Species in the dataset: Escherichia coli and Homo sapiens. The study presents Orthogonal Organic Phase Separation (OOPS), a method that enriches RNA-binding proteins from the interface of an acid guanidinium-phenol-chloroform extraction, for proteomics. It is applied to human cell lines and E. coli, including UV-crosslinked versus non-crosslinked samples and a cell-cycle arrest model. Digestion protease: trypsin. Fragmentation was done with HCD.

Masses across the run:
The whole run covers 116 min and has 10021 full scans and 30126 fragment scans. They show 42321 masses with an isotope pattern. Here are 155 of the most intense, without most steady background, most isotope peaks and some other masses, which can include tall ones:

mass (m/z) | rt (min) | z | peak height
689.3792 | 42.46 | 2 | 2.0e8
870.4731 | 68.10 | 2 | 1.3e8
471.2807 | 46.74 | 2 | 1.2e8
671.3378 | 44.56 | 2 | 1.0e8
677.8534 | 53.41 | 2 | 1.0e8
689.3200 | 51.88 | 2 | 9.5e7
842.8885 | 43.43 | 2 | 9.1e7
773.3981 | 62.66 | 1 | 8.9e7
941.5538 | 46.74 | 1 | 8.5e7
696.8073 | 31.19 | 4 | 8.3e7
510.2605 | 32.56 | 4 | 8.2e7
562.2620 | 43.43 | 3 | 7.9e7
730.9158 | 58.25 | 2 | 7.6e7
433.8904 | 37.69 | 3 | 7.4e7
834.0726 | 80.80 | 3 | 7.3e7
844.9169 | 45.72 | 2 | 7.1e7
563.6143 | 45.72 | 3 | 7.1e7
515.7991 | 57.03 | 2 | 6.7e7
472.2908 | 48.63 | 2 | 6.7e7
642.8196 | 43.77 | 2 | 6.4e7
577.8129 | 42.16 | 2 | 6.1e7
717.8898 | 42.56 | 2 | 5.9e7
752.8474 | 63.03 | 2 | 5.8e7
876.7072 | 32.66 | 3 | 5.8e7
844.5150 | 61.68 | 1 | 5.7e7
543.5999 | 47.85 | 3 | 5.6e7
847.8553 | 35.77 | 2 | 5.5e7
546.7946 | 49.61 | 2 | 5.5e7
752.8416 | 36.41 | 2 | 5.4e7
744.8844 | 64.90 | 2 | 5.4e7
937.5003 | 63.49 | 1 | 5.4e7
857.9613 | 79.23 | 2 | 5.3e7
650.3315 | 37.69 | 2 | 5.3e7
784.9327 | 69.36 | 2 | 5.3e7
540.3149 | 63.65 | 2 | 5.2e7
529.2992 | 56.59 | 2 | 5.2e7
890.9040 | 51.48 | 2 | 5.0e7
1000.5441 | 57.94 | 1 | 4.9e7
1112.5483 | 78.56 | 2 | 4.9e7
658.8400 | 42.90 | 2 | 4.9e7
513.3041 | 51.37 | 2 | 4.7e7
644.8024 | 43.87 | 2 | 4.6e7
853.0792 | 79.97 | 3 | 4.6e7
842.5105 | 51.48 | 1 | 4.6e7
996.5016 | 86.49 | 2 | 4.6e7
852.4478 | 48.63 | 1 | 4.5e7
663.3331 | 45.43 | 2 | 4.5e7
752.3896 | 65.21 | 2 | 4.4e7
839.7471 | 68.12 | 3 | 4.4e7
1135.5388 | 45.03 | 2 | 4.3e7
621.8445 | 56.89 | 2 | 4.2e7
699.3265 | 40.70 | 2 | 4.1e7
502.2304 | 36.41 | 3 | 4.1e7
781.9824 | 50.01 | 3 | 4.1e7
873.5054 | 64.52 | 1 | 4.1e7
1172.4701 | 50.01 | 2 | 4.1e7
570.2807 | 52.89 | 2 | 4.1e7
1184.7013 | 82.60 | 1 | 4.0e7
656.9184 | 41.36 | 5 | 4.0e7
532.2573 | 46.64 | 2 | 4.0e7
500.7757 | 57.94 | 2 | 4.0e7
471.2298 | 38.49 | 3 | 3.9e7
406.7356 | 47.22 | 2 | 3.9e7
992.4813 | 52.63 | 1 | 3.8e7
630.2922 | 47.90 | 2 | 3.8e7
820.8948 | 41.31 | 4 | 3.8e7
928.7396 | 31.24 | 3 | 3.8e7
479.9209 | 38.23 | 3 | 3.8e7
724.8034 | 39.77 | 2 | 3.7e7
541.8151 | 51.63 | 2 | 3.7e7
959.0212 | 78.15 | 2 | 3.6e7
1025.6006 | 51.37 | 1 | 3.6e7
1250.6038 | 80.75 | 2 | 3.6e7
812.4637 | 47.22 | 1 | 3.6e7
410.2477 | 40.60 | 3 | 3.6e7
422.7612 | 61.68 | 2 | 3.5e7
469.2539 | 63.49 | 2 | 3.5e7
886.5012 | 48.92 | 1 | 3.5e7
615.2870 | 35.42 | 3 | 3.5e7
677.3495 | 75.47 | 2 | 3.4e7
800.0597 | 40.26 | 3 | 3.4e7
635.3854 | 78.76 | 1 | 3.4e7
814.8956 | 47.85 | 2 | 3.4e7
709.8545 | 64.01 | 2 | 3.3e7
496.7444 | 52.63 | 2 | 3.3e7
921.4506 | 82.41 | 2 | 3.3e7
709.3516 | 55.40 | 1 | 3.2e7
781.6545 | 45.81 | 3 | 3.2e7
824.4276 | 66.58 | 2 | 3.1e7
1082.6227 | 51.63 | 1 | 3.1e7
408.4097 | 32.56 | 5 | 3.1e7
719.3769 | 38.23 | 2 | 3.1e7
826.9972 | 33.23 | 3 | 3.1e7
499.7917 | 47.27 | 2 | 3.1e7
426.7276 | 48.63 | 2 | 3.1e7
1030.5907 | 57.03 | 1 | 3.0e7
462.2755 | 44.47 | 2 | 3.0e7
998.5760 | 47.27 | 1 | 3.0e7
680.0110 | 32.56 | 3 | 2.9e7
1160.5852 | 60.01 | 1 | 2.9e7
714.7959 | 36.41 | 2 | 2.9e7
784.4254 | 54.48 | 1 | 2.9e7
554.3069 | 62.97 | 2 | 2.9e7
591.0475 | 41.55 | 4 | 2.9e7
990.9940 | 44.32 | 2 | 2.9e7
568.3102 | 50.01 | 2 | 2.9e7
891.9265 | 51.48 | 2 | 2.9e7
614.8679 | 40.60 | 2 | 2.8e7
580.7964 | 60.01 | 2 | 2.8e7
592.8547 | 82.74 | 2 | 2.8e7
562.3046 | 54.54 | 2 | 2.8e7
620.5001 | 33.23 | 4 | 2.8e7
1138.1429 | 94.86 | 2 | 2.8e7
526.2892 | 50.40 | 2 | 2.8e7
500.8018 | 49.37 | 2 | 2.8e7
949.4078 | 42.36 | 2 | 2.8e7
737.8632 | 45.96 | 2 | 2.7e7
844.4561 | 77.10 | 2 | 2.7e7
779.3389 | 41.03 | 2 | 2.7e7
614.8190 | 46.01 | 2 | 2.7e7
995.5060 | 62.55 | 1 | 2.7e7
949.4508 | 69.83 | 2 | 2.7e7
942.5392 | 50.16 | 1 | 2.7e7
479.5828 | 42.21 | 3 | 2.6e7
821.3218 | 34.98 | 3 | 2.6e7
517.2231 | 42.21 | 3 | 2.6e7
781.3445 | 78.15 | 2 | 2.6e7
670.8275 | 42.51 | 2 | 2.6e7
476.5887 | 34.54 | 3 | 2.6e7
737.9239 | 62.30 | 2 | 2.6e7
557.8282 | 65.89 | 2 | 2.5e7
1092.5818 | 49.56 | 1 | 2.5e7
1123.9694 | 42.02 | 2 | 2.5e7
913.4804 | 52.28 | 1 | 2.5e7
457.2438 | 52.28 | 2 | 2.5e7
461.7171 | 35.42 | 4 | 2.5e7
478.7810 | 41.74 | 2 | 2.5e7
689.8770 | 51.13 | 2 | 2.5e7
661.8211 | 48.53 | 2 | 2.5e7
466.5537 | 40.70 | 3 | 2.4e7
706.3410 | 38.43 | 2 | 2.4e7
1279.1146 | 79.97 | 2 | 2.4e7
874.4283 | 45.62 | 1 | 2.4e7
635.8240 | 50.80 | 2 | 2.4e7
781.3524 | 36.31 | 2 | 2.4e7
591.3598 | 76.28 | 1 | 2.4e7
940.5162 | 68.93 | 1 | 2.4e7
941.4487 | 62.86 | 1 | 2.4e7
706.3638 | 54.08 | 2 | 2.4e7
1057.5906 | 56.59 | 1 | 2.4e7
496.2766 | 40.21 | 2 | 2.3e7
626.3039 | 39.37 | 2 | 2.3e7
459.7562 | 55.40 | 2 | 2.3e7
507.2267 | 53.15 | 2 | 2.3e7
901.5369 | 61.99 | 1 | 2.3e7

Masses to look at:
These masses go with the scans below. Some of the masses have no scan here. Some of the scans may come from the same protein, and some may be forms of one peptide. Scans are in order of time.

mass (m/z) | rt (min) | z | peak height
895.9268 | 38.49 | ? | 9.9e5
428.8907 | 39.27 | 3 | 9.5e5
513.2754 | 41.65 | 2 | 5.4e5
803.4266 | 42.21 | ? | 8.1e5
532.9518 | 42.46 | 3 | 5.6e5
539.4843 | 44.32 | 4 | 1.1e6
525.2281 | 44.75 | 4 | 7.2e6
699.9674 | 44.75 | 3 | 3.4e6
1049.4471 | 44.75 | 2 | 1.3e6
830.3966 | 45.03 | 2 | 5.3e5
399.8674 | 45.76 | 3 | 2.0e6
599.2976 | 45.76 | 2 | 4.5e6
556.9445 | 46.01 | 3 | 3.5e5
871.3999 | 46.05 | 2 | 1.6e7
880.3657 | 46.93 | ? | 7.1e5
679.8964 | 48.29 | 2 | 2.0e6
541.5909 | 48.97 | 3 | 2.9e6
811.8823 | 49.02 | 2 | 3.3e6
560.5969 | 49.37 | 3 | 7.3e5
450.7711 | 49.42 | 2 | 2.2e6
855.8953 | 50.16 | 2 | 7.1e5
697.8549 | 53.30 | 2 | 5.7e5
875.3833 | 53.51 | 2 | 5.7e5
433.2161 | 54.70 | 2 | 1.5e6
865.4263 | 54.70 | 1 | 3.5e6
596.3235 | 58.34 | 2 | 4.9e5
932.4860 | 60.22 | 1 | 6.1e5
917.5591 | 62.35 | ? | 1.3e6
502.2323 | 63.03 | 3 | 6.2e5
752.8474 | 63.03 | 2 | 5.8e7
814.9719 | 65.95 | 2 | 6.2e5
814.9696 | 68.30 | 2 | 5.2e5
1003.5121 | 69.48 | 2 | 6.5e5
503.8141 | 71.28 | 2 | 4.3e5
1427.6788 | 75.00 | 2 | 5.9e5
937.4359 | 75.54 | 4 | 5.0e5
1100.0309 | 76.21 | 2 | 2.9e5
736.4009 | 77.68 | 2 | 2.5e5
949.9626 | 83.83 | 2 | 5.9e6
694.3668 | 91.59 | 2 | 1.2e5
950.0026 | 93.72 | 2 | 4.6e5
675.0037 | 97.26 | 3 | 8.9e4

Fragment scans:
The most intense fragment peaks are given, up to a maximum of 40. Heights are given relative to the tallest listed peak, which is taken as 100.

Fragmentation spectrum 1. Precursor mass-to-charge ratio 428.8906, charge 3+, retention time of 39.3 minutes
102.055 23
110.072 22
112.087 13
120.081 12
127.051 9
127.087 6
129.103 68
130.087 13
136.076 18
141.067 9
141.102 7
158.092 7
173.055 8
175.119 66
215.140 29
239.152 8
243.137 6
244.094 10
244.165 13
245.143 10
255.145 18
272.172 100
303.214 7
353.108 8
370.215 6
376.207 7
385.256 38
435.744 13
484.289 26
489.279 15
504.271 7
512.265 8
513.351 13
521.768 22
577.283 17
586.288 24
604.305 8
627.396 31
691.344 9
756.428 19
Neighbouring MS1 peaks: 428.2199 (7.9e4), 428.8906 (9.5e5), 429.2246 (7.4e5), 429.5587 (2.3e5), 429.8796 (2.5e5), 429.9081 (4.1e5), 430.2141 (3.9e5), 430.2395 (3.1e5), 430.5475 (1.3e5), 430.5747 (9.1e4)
Proposed peptide: IEGDNENKLPR (99%)
Peaks accounted for: y2 = 272.172 | y1 = 175.119 | y3 = 385.256 | y5 = 627.396 | a2 = 215.140 | y10^2 = 586.288 | E immonium = 102.055 | y9^2 = 521.768 | y2-NH3 = 255.145 | y10-H2O^2 = 577.283 | y4 = 513.351 | R-NH3 immonium = 112.087 | y7^2 = 435.744 | int(NE) = 244.094 | int(GD) = 173.055 | y1-NH3 = 158.092 | b2 = 243.137

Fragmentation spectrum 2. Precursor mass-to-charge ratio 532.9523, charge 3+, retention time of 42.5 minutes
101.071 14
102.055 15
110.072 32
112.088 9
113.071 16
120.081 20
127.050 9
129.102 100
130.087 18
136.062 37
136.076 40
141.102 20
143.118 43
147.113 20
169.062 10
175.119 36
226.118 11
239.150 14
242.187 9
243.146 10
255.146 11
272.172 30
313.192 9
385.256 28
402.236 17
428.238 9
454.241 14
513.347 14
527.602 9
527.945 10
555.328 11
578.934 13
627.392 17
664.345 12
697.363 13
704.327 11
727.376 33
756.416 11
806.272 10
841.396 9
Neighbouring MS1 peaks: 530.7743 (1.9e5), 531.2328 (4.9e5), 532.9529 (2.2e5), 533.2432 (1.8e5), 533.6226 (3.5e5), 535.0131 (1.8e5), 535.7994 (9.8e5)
Proposed peptide: (+57.02)-VRIEGDNENKLPR (35%); alternatively VRIE(+57.02)GDNENKLPR (20%); alternatively VRIEGD(+57.02)NENKLPR (10%)
Same sequence; the site is what is uncertain.
Peaks accounted for, assuming the first: a1 = 129.102 | y1 = 175.119 | b6 = 727.376 | y2 = 272.172 | y3 = 385.256 | y5 = 627.392 | E immonium = 102.055 | y4 = 513.347 | y2-NH3 = 255.146 | b4 = 555.328 | b2 = 313.192 | R-NH3 immonium = 112.088

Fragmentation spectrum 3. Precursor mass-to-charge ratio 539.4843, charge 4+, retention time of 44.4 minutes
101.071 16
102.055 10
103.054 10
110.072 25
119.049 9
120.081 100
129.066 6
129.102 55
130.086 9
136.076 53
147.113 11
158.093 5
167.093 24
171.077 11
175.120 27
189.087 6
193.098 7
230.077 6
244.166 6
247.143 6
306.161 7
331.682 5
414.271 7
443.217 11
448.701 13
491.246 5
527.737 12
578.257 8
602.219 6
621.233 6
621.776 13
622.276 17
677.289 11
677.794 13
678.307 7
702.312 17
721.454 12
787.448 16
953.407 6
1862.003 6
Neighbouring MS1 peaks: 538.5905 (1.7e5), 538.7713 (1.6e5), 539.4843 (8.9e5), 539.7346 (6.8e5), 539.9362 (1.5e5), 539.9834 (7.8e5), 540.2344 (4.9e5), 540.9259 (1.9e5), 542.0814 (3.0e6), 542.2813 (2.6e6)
Proposed peptide: YGDGGSTFQSTTGH(+57.02)C(+57.02)VHMR (90%)
Peaks accounted for: F immonium = 120.081 | Y immonium = 136.076 | y1 = 175.120 | H immonium = 110.072 | y5 = 702.312 | y10^2 isotope = 622.276 | Q immonium = 101.071 | y10^2 = 621.776 | y11-NH3^2 isotope = 677.794 | y6^2 = 448.701 | y8^2 = 527.737 | y11-NH3^2 = 677.289 | int(ST-H2O) = 171.077 | y3 = 443.217 | y9^2 = 578.257 | a2 = 193.098 | y2 = 306.161 | y7 = 953.407 | int(GDG) = 230.077 | int(ST) = 189.087 | y1-NH3 = 158.093

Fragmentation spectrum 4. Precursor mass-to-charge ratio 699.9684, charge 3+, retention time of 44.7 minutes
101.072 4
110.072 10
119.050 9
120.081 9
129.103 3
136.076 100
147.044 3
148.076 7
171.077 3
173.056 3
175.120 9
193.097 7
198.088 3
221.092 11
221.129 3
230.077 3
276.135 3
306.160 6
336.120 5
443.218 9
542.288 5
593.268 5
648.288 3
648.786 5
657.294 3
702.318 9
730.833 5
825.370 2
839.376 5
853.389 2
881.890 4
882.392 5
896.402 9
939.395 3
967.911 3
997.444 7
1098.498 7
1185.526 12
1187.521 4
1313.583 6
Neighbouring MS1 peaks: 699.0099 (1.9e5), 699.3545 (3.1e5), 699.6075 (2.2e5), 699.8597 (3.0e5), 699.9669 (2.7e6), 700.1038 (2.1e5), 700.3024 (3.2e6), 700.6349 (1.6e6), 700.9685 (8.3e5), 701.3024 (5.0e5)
Relative to scan 3, the neutral mass is about 57.02 Da lighter. Shared peaks include scan 3's y1, y2, y3 and y5. Shifted by that mass, divided by the ion's charge: scan 3's y7 to 896.402, y10^2 to 593.268.
Proposed peptide: YGDGGSTFQSTTGHC(+57.02)VHMR (99%)
Peaks accounted for: Y immonium = 136.076 | y10 = 1185.526 | b2 = 221.092 | H immonium = 110.072 | y5 = 702.318 | y3 = 443.218 | y1 = 175.120 | y7 = 896.402 | F immonium = 120.081 | y8 = 997.444 | a2 = 193.097 | y9 = 1098.498 | y11 = 1313.583 | y2 = 306.160 | y11-NH3^2 = 648.786 | y16^2 isotope = 882.392 | y6 = 839.376 | b3 = 336.120 | y4 = 542.288 | y10^2 = 593.268 | y12^2 = 730.833 | y16^2 = 881.890 | Q immonium = 101.072 | y17^2 = 939.395 | y11-H2O^2 = 648.288 | y18^2 = 967.911 | int(GDG) = 230.077 | y11^2 = 657.294 | int(FQ) = 276.135 | int(GD) = 173.056 | y15^2 = 853.389

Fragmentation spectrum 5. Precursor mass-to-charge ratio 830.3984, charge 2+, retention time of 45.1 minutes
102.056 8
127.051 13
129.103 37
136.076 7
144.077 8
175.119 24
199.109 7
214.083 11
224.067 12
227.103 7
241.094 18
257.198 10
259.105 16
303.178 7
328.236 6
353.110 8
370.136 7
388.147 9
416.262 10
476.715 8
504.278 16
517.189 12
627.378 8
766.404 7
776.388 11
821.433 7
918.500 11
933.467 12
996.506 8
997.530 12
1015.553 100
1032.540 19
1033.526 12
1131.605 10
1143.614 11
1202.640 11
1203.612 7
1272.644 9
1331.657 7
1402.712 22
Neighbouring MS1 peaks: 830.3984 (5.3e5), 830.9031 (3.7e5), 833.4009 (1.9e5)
Proposed peptide: (+57.02)-NSEEQPSGGTTVLQR (70%)
Peaks accounted for: y10 = 1015.553 | y1 = 175.119 | b2-H2O = 241.094 | b2 = 259.105 | b4 = 517.189 | y11 = 1143.614 | y9 = 918.500 | y3 = 416.262 | y12 = 1272.644 | b3 = 388.147 | a1 = 144.077 | E immonium = 102.056 | y2 = 303.178 | b3-H2O = 370.136

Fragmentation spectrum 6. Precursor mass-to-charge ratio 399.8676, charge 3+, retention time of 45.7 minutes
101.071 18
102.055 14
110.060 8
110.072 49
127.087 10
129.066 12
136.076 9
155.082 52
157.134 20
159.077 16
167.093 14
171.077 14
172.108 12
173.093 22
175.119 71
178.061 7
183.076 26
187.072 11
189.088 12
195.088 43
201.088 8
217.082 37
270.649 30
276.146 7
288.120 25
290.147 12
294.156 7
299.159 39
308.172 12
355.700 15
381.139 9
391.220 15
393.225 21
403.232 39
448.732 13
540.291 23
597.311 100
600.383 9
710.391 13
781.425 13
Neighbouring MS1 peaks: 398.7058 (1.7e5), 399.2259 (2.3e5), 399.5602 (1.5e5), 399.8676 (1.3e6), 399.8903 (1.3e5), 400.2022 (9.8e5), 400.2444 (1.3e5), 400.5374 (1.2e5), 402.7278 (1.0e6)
Proposed peptide: EATDAIGHLDR (99%)
Peaks accounted for: y5 = 597.311 | y1 = 175.119 | H immonium = 110.072 | int(GH) = 195.088 | y5^2 = 299.159 | y3 = 403.232 | int(TD) = 217.082 | y4^2 = 270.649 | b2-H2O = 183.076 | int(ATD) = 288.120 | y4 = 540.291 | a2 = 173.093 | int(DA-CO) = 159.077 | y7^2 = 391.220 | y6^2 = 355.700 | a1 = 102.055 | int(GH-CO) = 167.093 | y6 = 710.391 | y8^2 = 448.732 | y7 = 781.425 | int(TD-CO) = 189.088 | int(IGH) = 308.172 | y2 = 290.147 | int(DA) = 187.072 | b2 = 201.088

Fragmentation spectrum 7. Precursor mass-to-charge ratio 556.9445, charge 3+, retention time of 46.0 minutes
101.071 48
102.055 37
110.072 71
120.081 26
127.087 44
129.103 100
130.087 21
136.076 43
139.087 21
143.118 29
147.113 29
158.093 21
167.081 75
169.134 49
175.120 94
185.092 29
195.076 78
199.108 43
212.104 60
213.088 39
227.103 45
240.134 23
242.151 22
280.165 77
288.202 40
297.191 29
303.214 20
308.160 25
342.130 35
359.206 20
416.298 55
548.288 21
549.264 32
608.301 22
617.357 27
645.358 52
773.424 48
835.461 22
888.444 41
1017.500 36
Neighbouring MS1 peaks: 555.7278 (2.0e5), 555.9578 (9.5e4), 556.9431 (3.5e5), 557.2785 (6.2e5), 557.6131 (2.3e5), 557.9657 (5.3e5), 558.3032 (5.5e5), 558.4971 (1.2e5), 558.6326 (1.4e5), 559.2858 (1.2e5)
Proposed peptide: (+26.02)-QGIETPEDQNDLRK (85%)
Peaks accounted for: y1-H2O = 129.103 | b2-NH3 = 195.076 | b2 = 212.104 | y3 = 416.298 | y5 = 645.358 | y6 = 773.424 | Q immonium = 101.071 | a1 = 127.087 | y7 = 888.444 | E immonium = 102.055 | y8 = 1017.500 | int(PED) = 342.130 | y9-NH3^2 = 549.264 | y1 = 147.113 | a3 = 297.191 | b3-NH3 = 308.160 | y10^2 = 608.301 | y1-NH3 = 130.087 | y2 = 303.214

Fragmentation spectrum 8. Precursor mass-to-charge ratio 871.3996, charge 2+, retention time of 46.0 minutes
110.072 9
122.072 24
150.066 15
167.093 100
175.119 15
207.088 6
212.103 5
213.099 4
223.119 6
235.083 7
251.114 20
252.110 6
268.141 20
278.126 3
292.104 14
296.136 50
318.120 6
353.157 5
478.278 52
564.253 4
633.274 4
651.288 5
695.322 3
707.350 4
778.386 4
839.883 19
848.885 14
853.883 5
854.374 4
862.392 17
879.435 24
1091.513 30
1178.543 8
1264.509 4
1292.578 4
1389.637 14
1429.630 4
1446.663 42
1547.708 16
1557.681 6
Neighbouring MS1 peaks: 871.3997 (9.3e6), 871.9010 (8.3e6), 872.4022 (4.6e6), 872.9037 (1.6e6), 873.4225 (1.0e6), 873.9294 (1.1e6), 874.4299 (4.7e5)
Proposed peptide: H(+57.02)TGPNSPDTANDGFVR (65%); alternatively (+57.02)-HTGPNSPDTANDGFVR (20%)
Same sequence; the site is what is uncertain.
Peaks accounted for, assuming the first: a1 = 167.093 | y4 = 478.278 | b2 = 296.136 | y14 = 1446.663 | y10 = 1091.513 | y8 = 879.435 | a2 = 268.141 | parent-H2O^2 = 862.392 | y15 = 1547.708 | y1 = 175.119 | y13 = 1389.637 | H immonium = 110.072 | y11 = 1178.543 | b3 = 353.157 | b6 = 651.288 | int(PN) = 212.103 | y14-NH3 = 1429.630 | b6-H2O = 633.274 | y7 = 778.386 | y6 = 707.350 | b5 = 564.253 | b12 = 1264.509 | y12 = 1292.578 | y13^2 = 695.322 | b2-H2O = 278.126

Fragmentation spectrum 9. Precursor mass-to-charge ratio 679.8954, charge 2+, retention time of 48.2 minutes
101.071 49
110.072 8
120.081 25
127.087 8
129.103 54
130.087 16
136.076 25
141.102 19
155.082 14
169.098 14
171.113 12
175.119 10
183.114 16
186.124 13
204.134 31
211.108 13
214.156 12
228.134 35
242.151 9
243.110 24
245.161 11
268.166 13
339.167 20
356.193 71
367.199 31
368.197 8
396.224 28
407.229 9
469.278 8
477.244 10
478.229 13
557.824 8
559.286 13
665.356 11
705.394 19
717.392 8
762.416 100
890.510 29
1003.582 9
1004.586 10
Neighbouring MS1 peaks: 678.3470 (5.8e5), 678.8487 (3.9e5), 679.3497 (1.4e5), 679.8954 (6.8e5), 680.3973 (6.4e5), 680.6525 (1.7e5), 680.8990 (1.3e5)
Proposed peptide: no confident match

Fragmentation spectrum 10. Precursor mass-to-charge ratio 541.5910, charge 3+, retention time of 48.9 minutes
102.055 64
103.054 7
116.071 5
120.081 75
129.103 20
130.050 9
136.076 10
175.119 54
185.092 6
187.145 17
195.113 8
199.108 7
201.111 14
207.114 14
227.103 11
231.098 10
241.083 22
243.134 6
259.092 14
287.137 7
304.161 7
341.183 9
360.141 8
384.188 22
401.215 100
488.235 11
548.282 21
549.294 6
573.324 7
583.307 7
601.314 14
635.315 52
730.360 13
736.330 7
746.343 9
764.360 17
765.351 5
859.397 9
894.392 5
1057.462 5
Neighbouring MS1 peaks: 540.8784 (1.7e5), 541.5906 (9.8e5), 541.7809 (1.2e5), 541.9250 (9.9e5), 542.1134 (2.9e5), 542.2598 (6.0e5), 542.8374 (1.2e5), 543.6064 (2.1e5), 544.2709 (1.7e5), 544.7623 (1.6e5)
Proposed peptide: KTEELEEESFPER (99%)
Peaks accounted for: y3 = 401.215 | F immonium = 120.081 | E immonium = 102.055 | y1 = 175.119 | y5 = 635.315 | int(EE-H2O) = 241.083 | y3-NH3 = 384.188 | y4 = 548.282 | y6 = 764.360 | int(EE) = 259.092 | b5 = 601.314 | y3^2 = 201.111 | b6 = 730.360 | b4 = 488.235 | int(PE) = 227.103 | int(TE) = 231.098 | y6-H2O = 746.343 | b3-H2O = 341.183 | b7 = 859.397 | int(TEE) = 360.141 | y2 = 304.161 | y2-NH3 = 287.137 | int(PE-CO) = 199.108 | b5-H2O = 583.307 | a5 = 573.324 | int(EL) = 243.134 | b9-H2O = 1057.462

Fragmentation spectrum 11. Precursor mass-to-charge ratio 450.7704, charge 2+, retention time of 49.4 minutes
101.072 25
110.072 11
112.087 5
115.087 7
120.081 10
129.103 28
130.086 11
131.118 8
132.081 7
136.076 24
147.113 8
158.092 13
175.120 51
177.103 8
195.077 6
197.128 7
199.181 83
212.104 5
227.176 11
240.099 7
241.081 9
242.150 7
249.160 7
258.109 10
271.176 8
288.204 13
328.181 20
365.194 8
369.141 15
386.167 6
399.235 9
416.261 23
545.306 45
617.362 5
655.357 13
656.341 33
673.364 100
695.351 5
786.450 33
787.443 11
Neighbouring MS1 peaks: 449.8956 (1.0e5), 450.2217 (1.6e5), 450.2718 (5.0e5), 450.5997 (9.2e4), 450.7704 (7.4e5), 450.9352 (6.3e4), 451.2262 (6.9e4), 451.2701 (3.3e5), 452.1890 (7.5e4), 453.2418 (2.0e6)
Proposed peptide: LLQEQLR as its M+1 isotope (99%)
Peaks accounted for: y5 = 673.364 | a2 = 199.181 | y1 = 175.120 | y4 = 545.306 | y6 = 786.450 | y5-NH3 = 656.341 | Q immonium = 101.072 | y3 = 416.261 | y5-H2O^2 = 328.181 | y1-NH3 = 158.092 | y5-H2O = 655.357 | y2 = 288.204 | b2 = 227.176 | int(QE) = 258.109 | y3-NH3 = 399.235 | y2-NH3 = 271.176 | int(LQ) = 242.150 | int(QE-H2O) = 240.099 | int(QEQ) = 386.167 | R-NH3 immonium = 112.087

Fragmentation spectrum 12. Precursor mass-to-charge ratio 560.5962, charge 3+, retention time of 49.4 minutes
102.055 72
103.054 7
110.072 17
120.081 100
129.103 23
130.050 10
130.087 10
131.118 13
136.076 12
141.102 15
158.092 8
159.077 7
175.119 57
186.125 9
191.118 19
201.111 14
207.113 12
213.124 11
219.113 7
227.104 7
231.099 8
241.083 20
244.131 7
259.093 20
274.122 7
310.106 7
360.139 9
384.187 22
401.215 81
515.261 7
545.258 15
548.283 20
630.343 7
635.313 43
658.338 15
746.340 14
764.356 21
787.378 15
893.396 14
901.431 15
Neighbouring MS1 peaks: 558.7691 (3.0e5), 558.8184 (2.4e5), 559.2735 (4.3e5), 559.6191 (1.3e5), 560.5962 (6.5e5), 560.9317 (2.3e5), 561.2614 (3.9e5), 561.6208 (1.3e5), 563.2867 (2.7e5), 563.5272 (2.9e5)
Proposed peptide: (+57.02)-KTEELEEESFPER (40%); alternatively KTEE(+57.02)LEEESFPER (15%); alternatively KTE(+57.02)ELEEESFPER (15%); alternatively K(+57.02)TEELEEESFPER (10%)
Same sequence; the site is what is uncertain.
Peaks accounted for, assuming the first: F immonium = 120.081 | y3 = 401.215 | E immonium = 102.055 | y1 = 175.119 | y5 = 635.313 | y3-NH3 = 384.187 | y6 = 764.356 | int(EE) = 259.093 | y4 = 548.283 | int(EE-H2O) = 241.083 | b5 = 658.338 | b6 = 787.378 | b4 = 545.258 | y3^2 = 201.111 | y7 = 893.396 | y6-H2O = 746.340 | int(TEE) = 360.139 | b1 = 186.125 | y1-NH3 = 158.092 | int(TE) = 231.099 | int(PE) = 227.104 | a5 = 630.343

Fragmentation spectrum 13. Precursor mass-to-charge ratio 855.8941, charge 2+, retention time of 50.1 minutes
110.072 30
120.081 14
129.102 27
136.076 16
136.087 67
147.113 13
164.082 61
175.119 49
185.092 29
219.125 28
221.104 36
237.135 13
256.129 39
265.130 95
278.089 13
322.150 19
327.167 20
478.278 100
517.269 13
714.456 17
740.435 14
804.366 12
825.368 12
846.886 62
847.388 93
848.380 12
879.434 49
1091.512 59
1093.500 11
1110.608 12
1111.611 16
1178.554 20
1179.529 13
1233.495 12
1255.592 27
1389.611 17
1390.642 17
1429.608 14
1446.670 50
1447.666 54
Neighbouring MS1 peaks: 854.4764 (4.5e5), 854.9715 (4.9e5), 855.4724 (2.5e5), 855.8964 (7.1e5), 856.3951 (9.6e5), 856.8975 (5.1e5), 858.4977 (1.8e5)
Proposed peptide: (+26.02)-HTGPNSPDTANDGFVR (80%)
Peaks accounted for: y4 = 478.278 | b2 = 265.130 | parent-NH3^2 = 847.388 | a1 = 136.087 | parent-H2O^2 = 846.886 | b1 = 164.082 | y10 = 1091.512 | y14 isotope = 1447.666 | y14 = 1446.670 | y8 = 879.434 | y1 = 175.119 | int(TGP) = 256.129 | H immonium = 110.072 | int(SP) = 185.092 | y11 = 1178.554 | b3 = 322.150 | F immonium = 120.081 | a2 = 237.135

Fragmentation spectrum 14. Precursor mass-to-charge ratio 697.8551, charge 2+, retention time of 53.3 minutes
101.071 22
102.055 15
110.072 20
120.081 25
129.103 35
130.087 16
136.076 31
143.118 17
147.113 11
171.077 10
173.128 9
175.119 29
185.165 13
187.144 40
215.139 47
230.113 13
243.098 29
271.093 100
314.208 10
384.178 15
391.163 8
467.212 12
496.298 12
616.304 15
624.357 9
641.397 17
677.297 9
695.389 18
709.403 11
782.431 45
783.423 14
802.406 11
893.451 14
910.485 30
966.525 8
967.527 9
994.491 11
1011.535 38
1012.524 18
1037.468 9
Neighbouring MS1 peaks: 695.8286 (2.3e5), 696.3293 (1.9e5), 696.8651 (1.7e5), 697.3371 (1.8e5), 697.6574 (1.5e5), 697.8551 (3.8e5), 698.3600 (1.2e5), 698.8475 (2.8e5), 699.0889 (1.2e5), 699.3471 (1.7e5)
Proposed peptide: (+26.02)-EDITQSAQHALR (85%)
Peaks accounted for: b2 = 271.093 | int(IT) = 215.139 | y7 = 782.431 | int(IT-CO) = 187.144 | y9 = 1011.535 | y8 = 910.485 | y1 = 175.119 | a2 = 243.098 | Q immonium = 101.071 | H immonium = 110.072 | y6 = 695.389 | E immonium = 102.055 | b3 = 384.178 | y8-NH3 = 893.451 | int(TQ) = 230.113 | b4-H2O = 467.212 | y4 = 496.298 | y5 = 624.357

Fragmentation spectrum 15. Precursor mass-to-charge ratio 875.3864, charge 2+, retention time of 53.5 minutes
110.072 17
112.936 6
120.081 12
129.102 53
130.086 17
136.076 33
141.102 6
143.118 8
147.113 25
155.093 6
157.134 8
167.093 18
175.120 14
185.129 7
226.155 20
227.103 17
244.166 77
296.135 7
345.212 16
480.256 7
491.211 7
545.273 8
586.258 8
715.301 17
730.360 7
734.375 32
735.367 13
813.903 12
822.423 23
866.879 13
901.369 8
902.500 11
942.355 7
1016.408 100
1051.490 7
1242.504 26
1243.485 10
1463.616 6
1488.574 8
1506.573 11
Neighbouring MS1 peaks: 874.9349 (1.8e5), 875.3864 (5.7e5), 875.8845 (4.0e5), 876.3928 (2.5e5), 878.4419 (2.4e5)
Proposed peptide: (+57.02)-NREEEWDPEYTPK (60%); alternatively NRE(+57.02)EEWDPEYTPK (5%); alternatively NREE(+57.02)EWDPEYTPK (5%)
Same sequence; the site is what is uncertain.
Peaks accounted for, assuming the first: b7 = 1016.408 | y2 = 244.166 | y1-H2O = 129.102 | Y immonium = 136.076 | y6 = 734.375 | b9 = 1242.504 | y1 = 147.113 | y2-H2O = 226.155 | int(PE) = 227.103 | b5 = 715.301 | y1-NH3 = 130.086 | y3 = 345.212 | parent-NH3^2 = 866.879 | b4 = 586.258 | int(PEYT) = 491.211

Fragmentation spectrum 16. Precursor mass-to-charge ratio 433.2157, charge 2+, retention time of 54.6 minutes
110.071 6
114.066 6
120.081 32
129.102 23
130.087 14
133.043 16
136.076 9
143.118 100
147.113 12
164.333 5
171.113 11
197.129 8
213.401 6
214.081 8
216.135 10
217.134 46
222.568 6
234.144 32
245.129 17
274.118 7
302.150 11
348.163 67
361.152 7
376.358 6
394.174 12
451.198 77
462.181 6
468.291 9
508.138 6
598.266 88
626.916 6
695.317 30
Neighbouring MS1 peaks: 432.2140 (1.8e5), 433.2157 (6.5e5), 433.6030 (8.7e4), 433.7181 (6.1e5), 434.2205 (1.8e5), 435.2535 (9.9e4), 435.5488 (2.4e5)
Proposed peptide: GLPFGC(+57.02)SK (99%)
Peaks accounted for: a2 = 143.118 | y5 = 598.266 | y4 = 451.198 | y6^2 = 348.163 | int(PF-CO) = 217.134 | F immonium = 120.081 | y2 = 234.144 | y6 = 695.317 | y1-H2O = 129.102 | int(PF) = 245.129 | C(cam) immonium = 133.043 | y1-NH3 = 130.087 | y1 = 147.113 | y3 = 394.174 | int(PFG) = 302.150 | b2 = 171.113 | y2-H2O = 216.135 | int(PFGC(+57.02)) = 462.181

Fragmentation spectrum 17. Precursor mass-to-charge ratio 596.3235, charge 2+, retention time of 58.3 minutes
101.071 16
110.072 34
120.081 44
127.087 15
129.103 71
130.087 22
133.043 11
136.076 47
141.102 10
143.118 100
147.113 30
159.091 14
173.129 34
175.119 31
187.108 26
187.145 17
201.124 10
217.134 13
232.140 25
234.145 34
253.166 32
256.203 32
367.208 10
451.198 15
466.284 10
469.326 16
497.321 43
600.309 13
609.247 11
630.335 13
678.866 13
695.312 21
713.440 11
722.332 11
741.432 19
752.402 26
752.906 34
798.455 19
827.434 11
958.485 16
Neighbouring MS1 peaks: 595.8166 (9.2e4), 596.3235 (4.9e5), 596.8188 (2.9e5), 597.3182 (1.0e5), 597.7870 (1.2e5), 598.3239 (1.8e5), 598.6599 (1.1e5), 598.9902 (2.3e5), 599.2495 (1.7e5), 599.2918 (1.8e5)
Compared with scan 16, this peptide measures about 326.22 Da heavier. Recurring here: scan 16's y1, y2, y4 and y6. Moved by the same mass: that scan's b2 to 497.321 (b4 here).
Proposed peptide: (+57.02)-LRGLPFGC(+57.02)SK (65%)
Peaks accounted for: a1 = 143.118 | y1-H2O = 129.103 | F immonium = 120.081 | b4 = 497.321 | y2 = 234.145 | y1 = 147.113 | y1-NH3 = 130.087 | y6 = 695.312 | b7 = 798.455 | b6 = 741.432 | a4 = 469.326 | b8 = 958.485 | y4 = 451.198 | C(cam) immonium = 133.043 | a6 = 713.440 | b3-NH3 = 367.208

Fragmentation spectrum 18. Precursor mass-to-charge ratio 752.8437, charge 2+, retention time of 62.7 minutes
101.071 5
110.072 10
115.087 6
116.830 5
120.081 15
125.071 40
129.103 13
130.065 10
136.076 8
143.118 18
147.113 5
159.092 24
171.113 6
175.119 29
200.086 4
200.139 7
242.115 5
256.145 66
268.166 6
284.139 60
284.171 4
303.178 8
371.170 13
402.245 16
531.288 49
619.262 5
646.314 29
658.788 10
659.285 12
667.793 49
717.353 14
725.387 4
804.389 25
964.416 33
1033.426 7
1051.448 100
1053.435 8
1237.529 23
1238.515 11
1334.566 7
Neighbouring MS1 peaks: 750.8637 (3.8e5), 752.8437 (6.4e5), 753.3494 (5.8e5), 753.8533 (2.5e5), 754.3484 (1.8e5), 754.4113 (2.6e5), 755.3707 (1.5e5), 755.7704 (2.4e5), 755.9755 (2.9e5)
Proposed peptide: GLPWSC(+57.02)SADEVQR (99%)
Peaks accounted for: y9 = 1051.448 | int(PW-CO) = 256.145 | int(PW) = 284.139 | y4 = 531.288 | y11^2 = 667.793 | y8 = 964.416 | y5 = 646.314 | y1 = 175.119 | y7 = 804.389 | W immonium = 159.092 | y10 = 1237.529 | a2 = 143.118 | y3 = 402.245 | y6 = 717.353 | int(PWS) = 371.170 | y11-NH3^2 = 659.285 | y11-H2O^2 = 658.788 | y2 = 303.178 | b2 = 171.113 | b3 = 268.166 | Q immonium = 101.071 | y10^2 = 619.262

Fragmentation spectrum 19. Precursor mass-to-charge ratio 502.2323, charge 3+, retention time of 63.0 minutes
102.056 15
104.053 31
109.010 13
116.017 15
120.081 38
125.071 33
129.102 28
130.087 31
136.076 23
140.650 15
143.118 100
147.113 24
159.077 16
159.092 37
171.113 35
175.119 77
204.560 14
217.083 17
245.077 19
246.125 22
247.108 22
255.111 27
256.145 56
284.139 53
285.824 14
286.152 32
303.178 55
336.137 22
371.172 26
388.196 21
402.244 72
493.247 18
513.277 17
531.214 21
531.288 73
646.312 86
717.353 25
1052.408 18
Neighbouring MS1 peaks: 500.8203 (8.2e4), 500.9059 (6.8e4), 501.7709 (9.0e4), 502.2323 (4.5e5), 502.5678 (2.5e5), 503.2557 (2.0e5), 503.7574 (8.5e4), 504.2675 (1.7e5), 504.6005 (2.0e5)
Same neutral mass as scan 18, in a different charge state and at about the same time. The peaks in common include that scan's b2, y1, y2, y3, y4, y5 and y6.
Proposed peptide: GLPWSC(+57.02)SADEVQR (99%)
Peaks accounted for: a2 = 143.118 | y5 = 646.312 | y1 = 175.119 | y4 = 531.288 | y3 = 402.244 | int(PW-CO) = 256.145 | y2 = 303.178 | int(PW) = 284.139 | W immonium = 159.092 | b2 = 171.113 | y2-NH3 = 286.152 | int(PWS) = 371.172 | y6 = 717.353 | int(DE) = 245.077 | y4-H2O = 513.277 | int(DE-CO) = 217.083 | int(SA) = 159.077 | E immonium = 102.056

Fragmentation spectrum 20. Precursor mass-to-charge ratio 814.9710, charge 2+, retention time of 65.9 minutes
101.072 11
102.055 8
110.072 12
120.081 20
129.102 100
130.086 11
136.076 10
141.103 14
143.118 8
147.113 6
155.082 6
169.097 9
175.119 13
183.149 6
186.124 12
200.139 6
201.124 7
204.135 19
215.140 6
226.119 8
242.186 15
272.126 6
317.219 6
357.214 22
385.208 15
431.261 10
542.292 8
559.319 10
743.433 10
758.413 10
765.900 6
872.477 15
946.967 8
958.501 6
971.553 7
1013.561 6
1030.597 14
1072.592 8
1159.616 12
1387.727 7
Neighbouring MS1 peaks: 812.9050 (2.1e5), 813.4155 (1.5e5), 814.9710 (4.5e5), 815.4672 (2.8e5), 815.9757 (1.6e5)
Proposed peptide: unidentified

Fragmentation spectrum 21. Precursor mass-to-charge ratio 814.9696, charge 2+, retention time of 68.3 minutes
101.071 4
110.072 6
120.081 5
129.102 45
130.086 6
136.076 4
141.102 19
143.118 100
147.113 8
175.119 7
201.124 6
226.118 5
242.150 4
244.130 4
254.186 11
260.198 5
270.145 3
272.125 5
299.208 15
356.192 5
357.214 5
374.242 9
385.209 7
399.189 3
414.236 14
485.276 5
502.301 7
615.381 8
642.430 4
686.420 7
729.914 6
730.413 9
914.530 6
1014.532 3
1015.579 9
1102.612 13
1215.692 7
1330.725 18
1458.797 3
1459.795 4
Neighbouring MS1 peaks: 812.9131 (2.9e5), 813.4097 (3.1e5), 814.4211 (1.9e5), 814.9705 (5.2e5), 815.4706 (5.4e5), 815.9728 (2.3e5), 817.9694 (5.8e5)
Proposed peptide: (+57.02)-IKDLSTVEALQNLK (85%)
Peaks accounted for: a1 = 143.118 | y1-H2O = 129.102 | y12 = 1330.725 | b2 = 299.208 | b3 = 414.236 | y10 = 1102.612 | y9 = 1015.579 | y13^2 isotope = 730.413 | y3 = 374.242 | y1 = 147.113 | y5 = 615.381 | y6 = 686.420 | y11 = 1215.692 | y4 = 502.301 | y8 = 914.530 | y1-NH3 = 130.086 | y13^2 = 729.914 | int(LS) = 201.124 | y3-NH3 = 357.214 | y4-NH3 = 485.276 | int(LQN) = 356.192 | y2 = 260.198 | Q immonium = 101.071 | int(LQ) = 242.150 | int(KD) = 244.130

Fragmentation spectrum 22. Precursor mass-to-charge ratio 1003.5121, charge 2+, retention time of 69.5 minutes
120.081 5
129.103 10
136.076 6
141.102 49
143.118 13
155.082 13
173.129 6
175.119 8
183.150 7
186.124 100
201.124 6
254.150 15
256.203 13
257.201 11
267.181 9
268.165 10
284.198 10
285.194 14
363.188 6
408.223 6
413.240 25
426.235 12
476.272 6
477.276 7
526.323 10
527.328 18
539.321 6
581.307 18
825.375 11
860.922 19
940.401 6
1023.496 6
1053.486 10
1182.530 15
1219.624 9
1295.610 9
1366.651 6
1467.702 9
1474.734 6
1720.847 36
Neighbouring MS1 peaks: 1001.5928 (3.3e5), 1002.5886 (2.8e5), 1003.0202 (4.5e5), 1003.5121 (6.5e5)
Proposed peptide: K(+58.01)VPGVTAIELDEDTGTFR (60%)
Peaks accounted for: y16 = 1720.847 | y16^2 = 860.922 | y5 = 581.307 | int(VPG) = 254.150 | y10 = 1182.530 | int(PGVTA) = 426.235 | y7 = 825.375 | y9 = 1053.486 | b2-H2O = 268.165 | y11 = 1295.610 | y13 = 1467.702 | y1 = 175.119 | b9^2 = 477.276 | y8 = 940.401 | b5 = 539.321 | y12 = 1366.651 | F immonium = 120.081

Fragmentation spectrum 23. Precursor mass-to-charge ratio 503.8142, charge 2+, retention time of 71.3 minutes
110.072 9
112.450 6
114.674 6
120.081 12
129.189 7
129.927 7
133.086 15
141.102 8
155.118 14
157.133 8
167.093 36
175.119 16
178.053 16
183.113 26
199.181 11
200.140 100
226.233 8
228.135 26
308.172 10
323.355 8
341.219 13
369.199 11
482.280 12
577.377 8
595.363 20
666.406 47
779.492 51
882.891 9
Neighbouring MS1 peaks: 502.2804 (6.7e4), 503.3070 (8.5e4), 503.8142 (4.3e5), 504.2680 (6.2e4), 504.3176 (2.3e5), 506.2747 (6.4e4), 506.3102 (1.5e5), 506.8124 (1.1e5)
Proposed peptide: INLIIHQR (90%)
Peaks accounted for: a2 = 200.140 | y6 = 779.492 | y5 = 666.406 | b2 = 228.135 | y1 = 175.119 | b3 = 341.219 | H immonium = 110.072

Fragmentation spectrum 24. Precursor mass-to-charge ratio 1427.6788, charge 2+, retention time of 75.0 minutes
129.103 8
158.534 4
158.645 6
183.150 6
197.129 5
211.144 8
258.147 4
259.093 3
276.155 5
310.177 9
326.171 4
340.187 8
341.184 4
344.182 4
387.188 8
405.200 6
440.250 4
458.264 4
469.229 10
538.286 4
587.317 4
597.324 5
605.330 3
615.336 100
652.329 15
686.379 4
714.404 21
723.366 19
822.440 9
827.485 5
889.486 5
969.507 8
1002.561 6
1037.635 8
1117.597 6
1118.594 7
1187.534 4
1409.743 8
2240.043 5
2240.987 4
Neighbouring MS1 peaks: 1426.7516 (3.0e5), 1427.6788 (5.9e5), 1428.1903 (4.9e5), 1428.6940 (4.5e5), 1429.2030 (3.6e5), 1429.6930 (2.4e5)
Proposed peptide: LTEVQDDKEEEEEENPLLVPLEEK (90%)
Peaks accounted for: y5 = 615.336 | y6 = 714.404 | int(PLEE) = 469.229 | y12 = 1409.743 | int(PL) = 211.144 | int(PLE) = 340.187 | y3-H2O = 387.188 | y9 = 1037.635 | y1-H2O = 129.103 | int(PL-CO) = 183.150 | y3 = 405.200 | y2 = 276.155 | b19 = 2240.043 | y7 = 827.485 | b2-H2O = 197.129 | y5-H2O = 597.324 | b3-H2O = 326.171 | y2-H2O = 258.147 | b3 = 344.182 | b10 = 1187.534 | int(EE) = 259.093

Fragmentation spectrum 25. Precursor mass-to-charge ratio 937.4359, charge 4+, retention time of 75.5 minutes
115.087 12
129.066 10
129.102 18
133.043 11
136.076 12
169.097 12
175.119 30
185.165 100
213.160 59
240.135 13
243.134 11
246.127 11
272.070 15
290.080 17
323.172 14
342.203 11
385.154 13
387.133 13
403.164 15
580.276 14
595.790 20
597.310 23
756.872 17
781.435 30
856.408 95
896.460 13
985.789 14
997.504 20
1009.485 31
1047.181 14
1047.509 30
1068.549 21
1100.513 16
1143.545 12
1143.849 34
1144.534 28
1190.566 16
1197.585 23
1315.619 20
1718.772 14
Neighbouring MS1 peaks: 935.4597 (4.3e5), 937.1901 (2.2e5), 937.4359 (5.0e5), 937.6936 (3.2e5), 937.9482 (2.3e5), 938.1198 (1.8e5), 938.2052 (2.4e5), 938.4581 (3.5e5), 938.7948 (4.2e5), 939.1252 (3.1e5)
Proposed peptide: unknown

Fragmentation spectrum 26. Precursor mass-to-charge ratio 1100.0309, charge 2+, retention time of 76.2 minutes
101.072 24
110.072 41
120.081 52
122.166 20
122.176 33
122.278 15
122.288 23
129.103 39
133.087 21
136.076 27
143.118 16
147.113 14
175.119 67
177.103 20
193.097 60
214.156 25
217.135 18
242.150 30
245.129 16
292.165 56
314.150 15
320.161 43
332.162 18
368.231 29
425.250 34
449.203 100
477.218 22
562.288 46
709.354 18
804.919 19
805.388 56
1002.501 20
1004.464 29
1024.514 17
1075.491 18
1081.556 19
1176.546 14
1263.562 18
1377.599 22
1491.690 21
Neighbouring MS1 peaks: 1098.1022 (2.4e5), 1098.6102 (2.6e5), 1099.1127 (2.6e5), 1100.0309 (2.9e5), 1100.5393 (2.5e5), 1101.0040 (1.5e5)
Proposed peptide: (+57.02)-YVELFLNSTAGASGGAYEHR (70%)
Peaks accounted for: b3 = 449.203 | y1 = 175.119 | a1 = 193.097 | a2 = 292.165 | F immonium = 120.081 | b4 = 562.288 | b2 = 320.161 | H immonium = 110.072 | y10 = 1004.464 | Y immonium = 136.076 | y14 = 1377.599 | y11 = 1075.491 | b5 = 709.354 | y13 = 1263.562 | y12 = 1176.546

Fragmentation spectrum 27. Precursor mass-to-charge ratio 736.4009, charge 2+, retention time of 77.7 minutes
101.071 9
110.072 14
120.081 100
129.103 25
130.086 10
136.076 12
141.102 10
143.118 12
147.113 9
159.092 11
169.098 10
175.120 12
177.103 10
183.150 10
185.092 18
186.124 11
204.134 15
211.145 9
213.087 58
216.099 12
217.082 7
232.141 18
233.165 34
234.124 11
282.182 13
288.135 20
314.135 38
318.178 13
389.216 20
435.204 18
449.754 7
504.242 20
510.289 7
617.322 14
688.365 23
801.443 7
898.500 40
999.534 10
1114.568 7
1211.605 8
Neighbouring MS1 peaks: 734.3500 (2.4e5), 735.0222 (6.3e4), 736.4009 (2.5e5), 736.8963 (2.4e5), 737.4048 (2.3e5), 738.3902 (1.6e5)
Proposed peptide: unknown

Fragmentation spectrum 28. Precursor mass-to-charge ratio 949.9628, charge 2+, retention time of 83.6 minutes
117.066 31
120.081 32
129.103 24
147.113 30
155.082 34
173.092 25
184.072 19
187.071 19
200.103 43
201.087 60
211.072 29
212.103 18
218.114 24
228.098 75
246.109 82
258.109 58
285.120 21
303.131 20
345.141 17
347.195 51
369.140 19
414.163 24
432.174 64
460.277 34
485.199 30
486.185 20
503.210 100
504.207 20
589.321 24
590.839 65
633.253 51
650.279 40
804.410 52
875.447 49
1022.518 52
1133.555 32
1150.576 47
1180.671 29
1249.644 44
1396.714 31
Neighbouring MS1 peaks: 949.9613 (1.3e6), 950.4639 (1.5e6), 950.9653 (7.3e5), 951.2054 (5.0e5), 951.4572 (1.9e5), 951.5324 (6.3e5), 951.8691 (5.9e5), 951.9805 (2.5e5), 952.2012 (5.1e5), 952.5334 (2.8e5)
Proposed peptide: (+57.02)-STGEAFVQFASQEIAEK (50%)
Peaks accounted for: b5 = 503.210 | b2 = 246.109 | b2-H2O = 228.098 | b4 = 432.174 | int(EA) = 201.087 | int(QE) = 258.109 | y9 = 1022.518 | y7 = 804.410 | y3 = 347.195 | y8 = 875.447 | y10 = 1150.576 | y11 = 1249.644 | b6 = 650.279 | y4 = 460.277 | F immonium = 120.081 | y10-NH3 = 1133.555 | a1 = 117.066 | y12 = 1396.714 | y1 = 147.113 | b5-H2O = 485.199 | int(EA-CO) = 173.092 | b4-H2O = 414.163 | y5 = 589.321 | y1-H2O = 129.103 | a2 = 218.114 | b3-H2O = 285.120 | b3 = 303.131 | int(GE) = 187.071 | int(SQE) = 345.141

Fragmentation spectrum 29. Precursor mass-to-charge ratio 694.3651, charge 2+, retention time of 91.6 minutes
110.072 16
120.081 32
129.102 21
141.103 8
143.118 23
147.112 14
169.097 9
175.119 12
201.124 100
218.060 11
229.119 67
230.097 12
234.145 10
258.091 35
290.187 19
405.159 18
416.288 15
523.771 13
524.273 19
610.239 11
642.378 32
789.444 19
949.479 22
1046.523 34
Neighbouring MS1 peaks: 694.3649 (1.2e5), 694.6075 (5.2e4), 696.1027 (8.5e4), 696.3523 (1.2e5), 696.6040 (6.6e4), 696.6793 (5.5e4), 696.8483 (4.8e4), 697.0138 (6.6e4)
Proposed peptide: DLLPC(+57.02)FPEGLVK (99%)
Peaks accounted for: a2 = 201.124 | b2 = 229.119 | int(PC(+57.02)) = 258.091 | y9 = 1046.523 | F immonium = 120.081 | y6 = 642.378 | y8 = 949.479 | y1-H2O = 129.102 | y7 = 789.444 | int(PC(+57.02)F) = 405.159 | y4 = 416.288 | y1 = 147.112 | y9^2 = 523.771

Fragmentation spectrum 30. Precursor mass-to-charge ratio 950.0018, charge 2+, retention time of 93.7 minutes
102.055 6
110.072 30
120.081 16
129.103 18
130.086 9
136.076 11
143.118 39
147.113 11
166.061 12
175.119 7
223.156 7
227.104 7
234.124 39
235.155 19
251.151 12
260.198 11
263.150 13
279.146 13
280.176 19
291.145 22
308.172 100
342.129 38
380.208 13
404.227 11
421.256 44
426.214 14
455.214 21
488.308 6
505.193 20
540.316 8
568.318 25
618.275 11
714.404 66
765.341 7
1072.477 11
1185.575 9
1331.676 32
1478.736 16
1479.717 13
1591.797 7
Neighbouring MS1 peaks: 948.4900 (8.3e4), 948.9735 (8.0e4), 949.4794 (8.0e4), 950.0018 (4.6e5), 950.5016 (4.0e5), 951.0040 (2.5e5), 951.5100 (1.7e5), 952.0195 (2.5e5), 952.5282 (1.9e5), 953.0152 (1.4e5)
Proposed peptide: LH(+57.02)LFPDEYIPEDILK (35%); alternatively (+57.02)-LHLFPDEYIPEDILK (35%)
Same sequence; the site is what is uncertain.
Peaks accounted for, assuming the first: b2 = 308.172 | y6 = 714.404 | b3 = 421.256 | int(PDE) = 342.129 | y11 = 1331.676 | H immonium = 110.072 | b4 = 568.318 | int(IPED) = 455.214 | int(PDEY) = 505.193 | a2 = 280.176 | y1-H2O = 129.103 | y12 = 1478.736 | F immonium = 120.081 | y2 = 260.198 | y1 = 147.113 | Y immonium = 136.076 | int(PDEYI) = 618.275 | y1-NH3 = 130.086 | int(PE) = 227.104 | E immonium = 102.055 | y4 = 488.308

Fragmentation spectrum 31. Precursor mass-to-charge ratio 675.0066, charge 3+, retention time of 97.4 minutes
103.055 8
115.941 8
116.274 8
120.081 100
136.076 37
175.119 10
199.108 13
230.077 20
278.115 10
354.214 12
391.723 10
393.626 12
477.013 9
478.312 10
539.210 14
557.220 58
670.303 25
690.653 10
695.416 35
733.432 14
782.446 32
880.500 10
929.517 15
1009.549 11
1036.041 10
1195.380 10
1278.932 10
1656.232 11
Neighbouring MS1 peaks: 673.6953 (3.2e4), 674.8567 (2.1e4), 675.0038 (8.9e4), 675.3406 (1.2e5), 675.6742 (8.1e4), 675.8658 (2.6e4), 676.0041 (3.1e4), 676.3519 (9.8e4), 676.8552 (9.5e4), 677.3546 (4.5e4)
Proposed peptide: (+26.02)-ATENDIYNFFSPLNPVR (40%)
Peaks accounted for: F immonium = 120.081 | b5 = 557.220 | Y immonium = 136.076 | y6 = 695.416 | y7 = 782.446 | b6 = 670.303 | int(ND) = 230.077 | y8 = 929.517 | b5-H2O = 539.210 | b2 = 199.108 | y3-NH3 = 354.214 | int(YN) = 278.115 | y1 = 175.119 | y7^2 = 391.723

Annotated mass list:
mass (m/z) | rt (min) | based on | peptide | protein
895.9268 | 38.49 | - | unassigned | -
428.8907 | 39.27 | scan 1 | IEGDNENKLPR | FXR1
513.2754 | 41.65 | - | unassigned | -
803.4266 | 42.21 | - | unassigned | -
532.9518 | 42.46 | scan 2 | (+57.02)-VRIEGDNENKLPR (only a guess) | FXR1, if the peptide is right
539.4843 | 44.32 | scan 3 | YGDGGSTFQSTTGH(+57.02)C(+57.02)VHMR | HNRNPH1
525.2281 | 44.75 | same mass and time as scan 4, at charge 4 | YGDGGSTFQSTTGHC(+57.02)VHMR | HNRNPH1
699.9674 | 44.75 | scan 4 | YGDGGSTFQSTTGHC(+57.02)VHMR | HNRNPH1
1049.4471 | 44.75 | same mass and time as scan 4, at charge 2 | YGDGGSTFQSTTGHC(+57.02)VHMR | HNRNPH1
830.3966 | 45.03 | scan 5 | (+57.02)-NSEEQPSGGTTVLQR (uncertain) | AMOT, if the peptide is right
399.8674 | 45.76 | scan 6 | EATDAIGHLDR | ILF3
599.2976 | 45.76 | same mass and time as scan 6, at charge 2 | EATDAIGHLDR | ILF3
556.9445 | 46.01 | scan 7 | (+26.02)-QGIETPEDQNDLRK | SF1
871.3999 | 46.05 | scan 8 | H(+57.02)TGPNSPDTANDGFVR (site uncertain) | HNRNPH1 (or a close relative)
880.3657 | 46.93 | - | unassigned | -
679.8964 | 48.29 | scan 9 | unassigned | -
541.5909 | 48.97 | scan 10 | KTEELEEESFPER | THRAP3
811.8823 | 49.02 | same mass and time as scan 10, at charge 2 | KTEELEEESFPER | THRAP3
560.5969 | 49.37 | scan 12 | (+57.02)-KTEELEEESFPER (site uncertain) | THRAP3
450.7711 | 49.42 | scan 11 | LLQEQLR as its M+1 isotope | AMOT (or a close relative)
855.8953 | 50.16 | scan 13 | (+26.02)-HTGPNSPDTANDGFVR (uncertain) | HNRNPH1 (or a close relative), if the peptide is right
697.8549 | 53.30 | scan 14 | (+26.02)-EDITQSAQHALR | ILF3
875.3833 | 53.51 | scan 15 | (+57.02)-NREEEWDPEYTPK (uncertain) | THRAP3, if the peptide is right
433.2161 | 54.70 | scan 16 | GLPFGC(+57.02)SK | HNRNPH1 (or a close relative)
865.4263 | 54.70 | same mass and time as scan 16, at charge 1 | GLPFGC(+57.02)SK | HNRNPH1 (or a close relative)
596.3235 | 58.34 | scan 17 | (+57.02)-LRGLPFGC(+57.02)SK (uncertain) | HNRNPH1 (or a close relative), if the peptide is right
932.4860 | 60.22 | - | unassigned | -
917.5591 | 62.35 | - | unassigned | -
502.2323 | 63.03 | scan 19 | GLPWSC(+57.02)SADEVQR | HNRNPH1
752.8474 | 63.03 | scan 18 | GLPWSC(+57.02)SADEVQR | HNRNPH1
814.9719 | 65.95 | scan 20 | unassigned | -
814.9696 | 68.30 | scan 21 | (+57.02)-IKDLSTVEALQNLK | ANP32E
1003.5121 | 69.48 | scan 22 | K(+58.01)VPGVTAIELDEDTGTFR (uncertain) | FXR1, if the peptide is right
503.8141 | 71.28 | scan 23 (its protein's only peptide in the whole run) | INLIIHQR | ZNF777 (rests on one peptide)
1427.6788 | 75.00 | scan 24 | LTEVQDDKEEEEEENPLLVPLEEK | FTSJ3
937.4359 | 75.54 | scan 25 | unassigned | -
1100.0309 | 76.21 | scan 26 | (+57.02)-YVELFLNSTAGASGGAYEHR (uncertain) | HNRNPH1, if the peptide is right
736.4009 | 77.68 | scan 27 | unassigned | -
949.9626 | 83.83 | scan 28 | (+57.02)-STGEAFVQFASQEIAEK (only a guess) | HNRNPH1 (or a close relative), if the peptide is right
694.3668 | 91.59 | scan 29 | DLLPC(+57.02)FPEGLVK | RRP12
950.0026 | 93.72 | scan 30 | LH(+57.02)LFPDEYIPEDILK (only a guess) | MRPL13, if the peptide is right
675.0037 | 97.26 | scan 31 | (+26.02)-ATENDIYNFFSPLNPVR (only a guess) | HNRNPH1 (or a close relative), if the peptide is right

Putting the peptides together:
- Scans 3, 4, 8, 16, 18 and 19: 4 peptides of Heterogeneous nuclear ribonucleoprotein H (HNRNPH1, P31943, Homo sapiens). These scans cover residues 17-29, 99-114, 117-124 and 276-294 of its 449 residues. 2 of the peptides could also come from a close relative. Scans 13, 17, 26, 28 and 31 may belong here too.
- Scans 6 and 14: 2 peptides of Interleukin enhancer-binding factor 3 (ILF3, Q12906, Homo sapiens). These scans cover residues 298-308 and 312-323 of its 894 residues.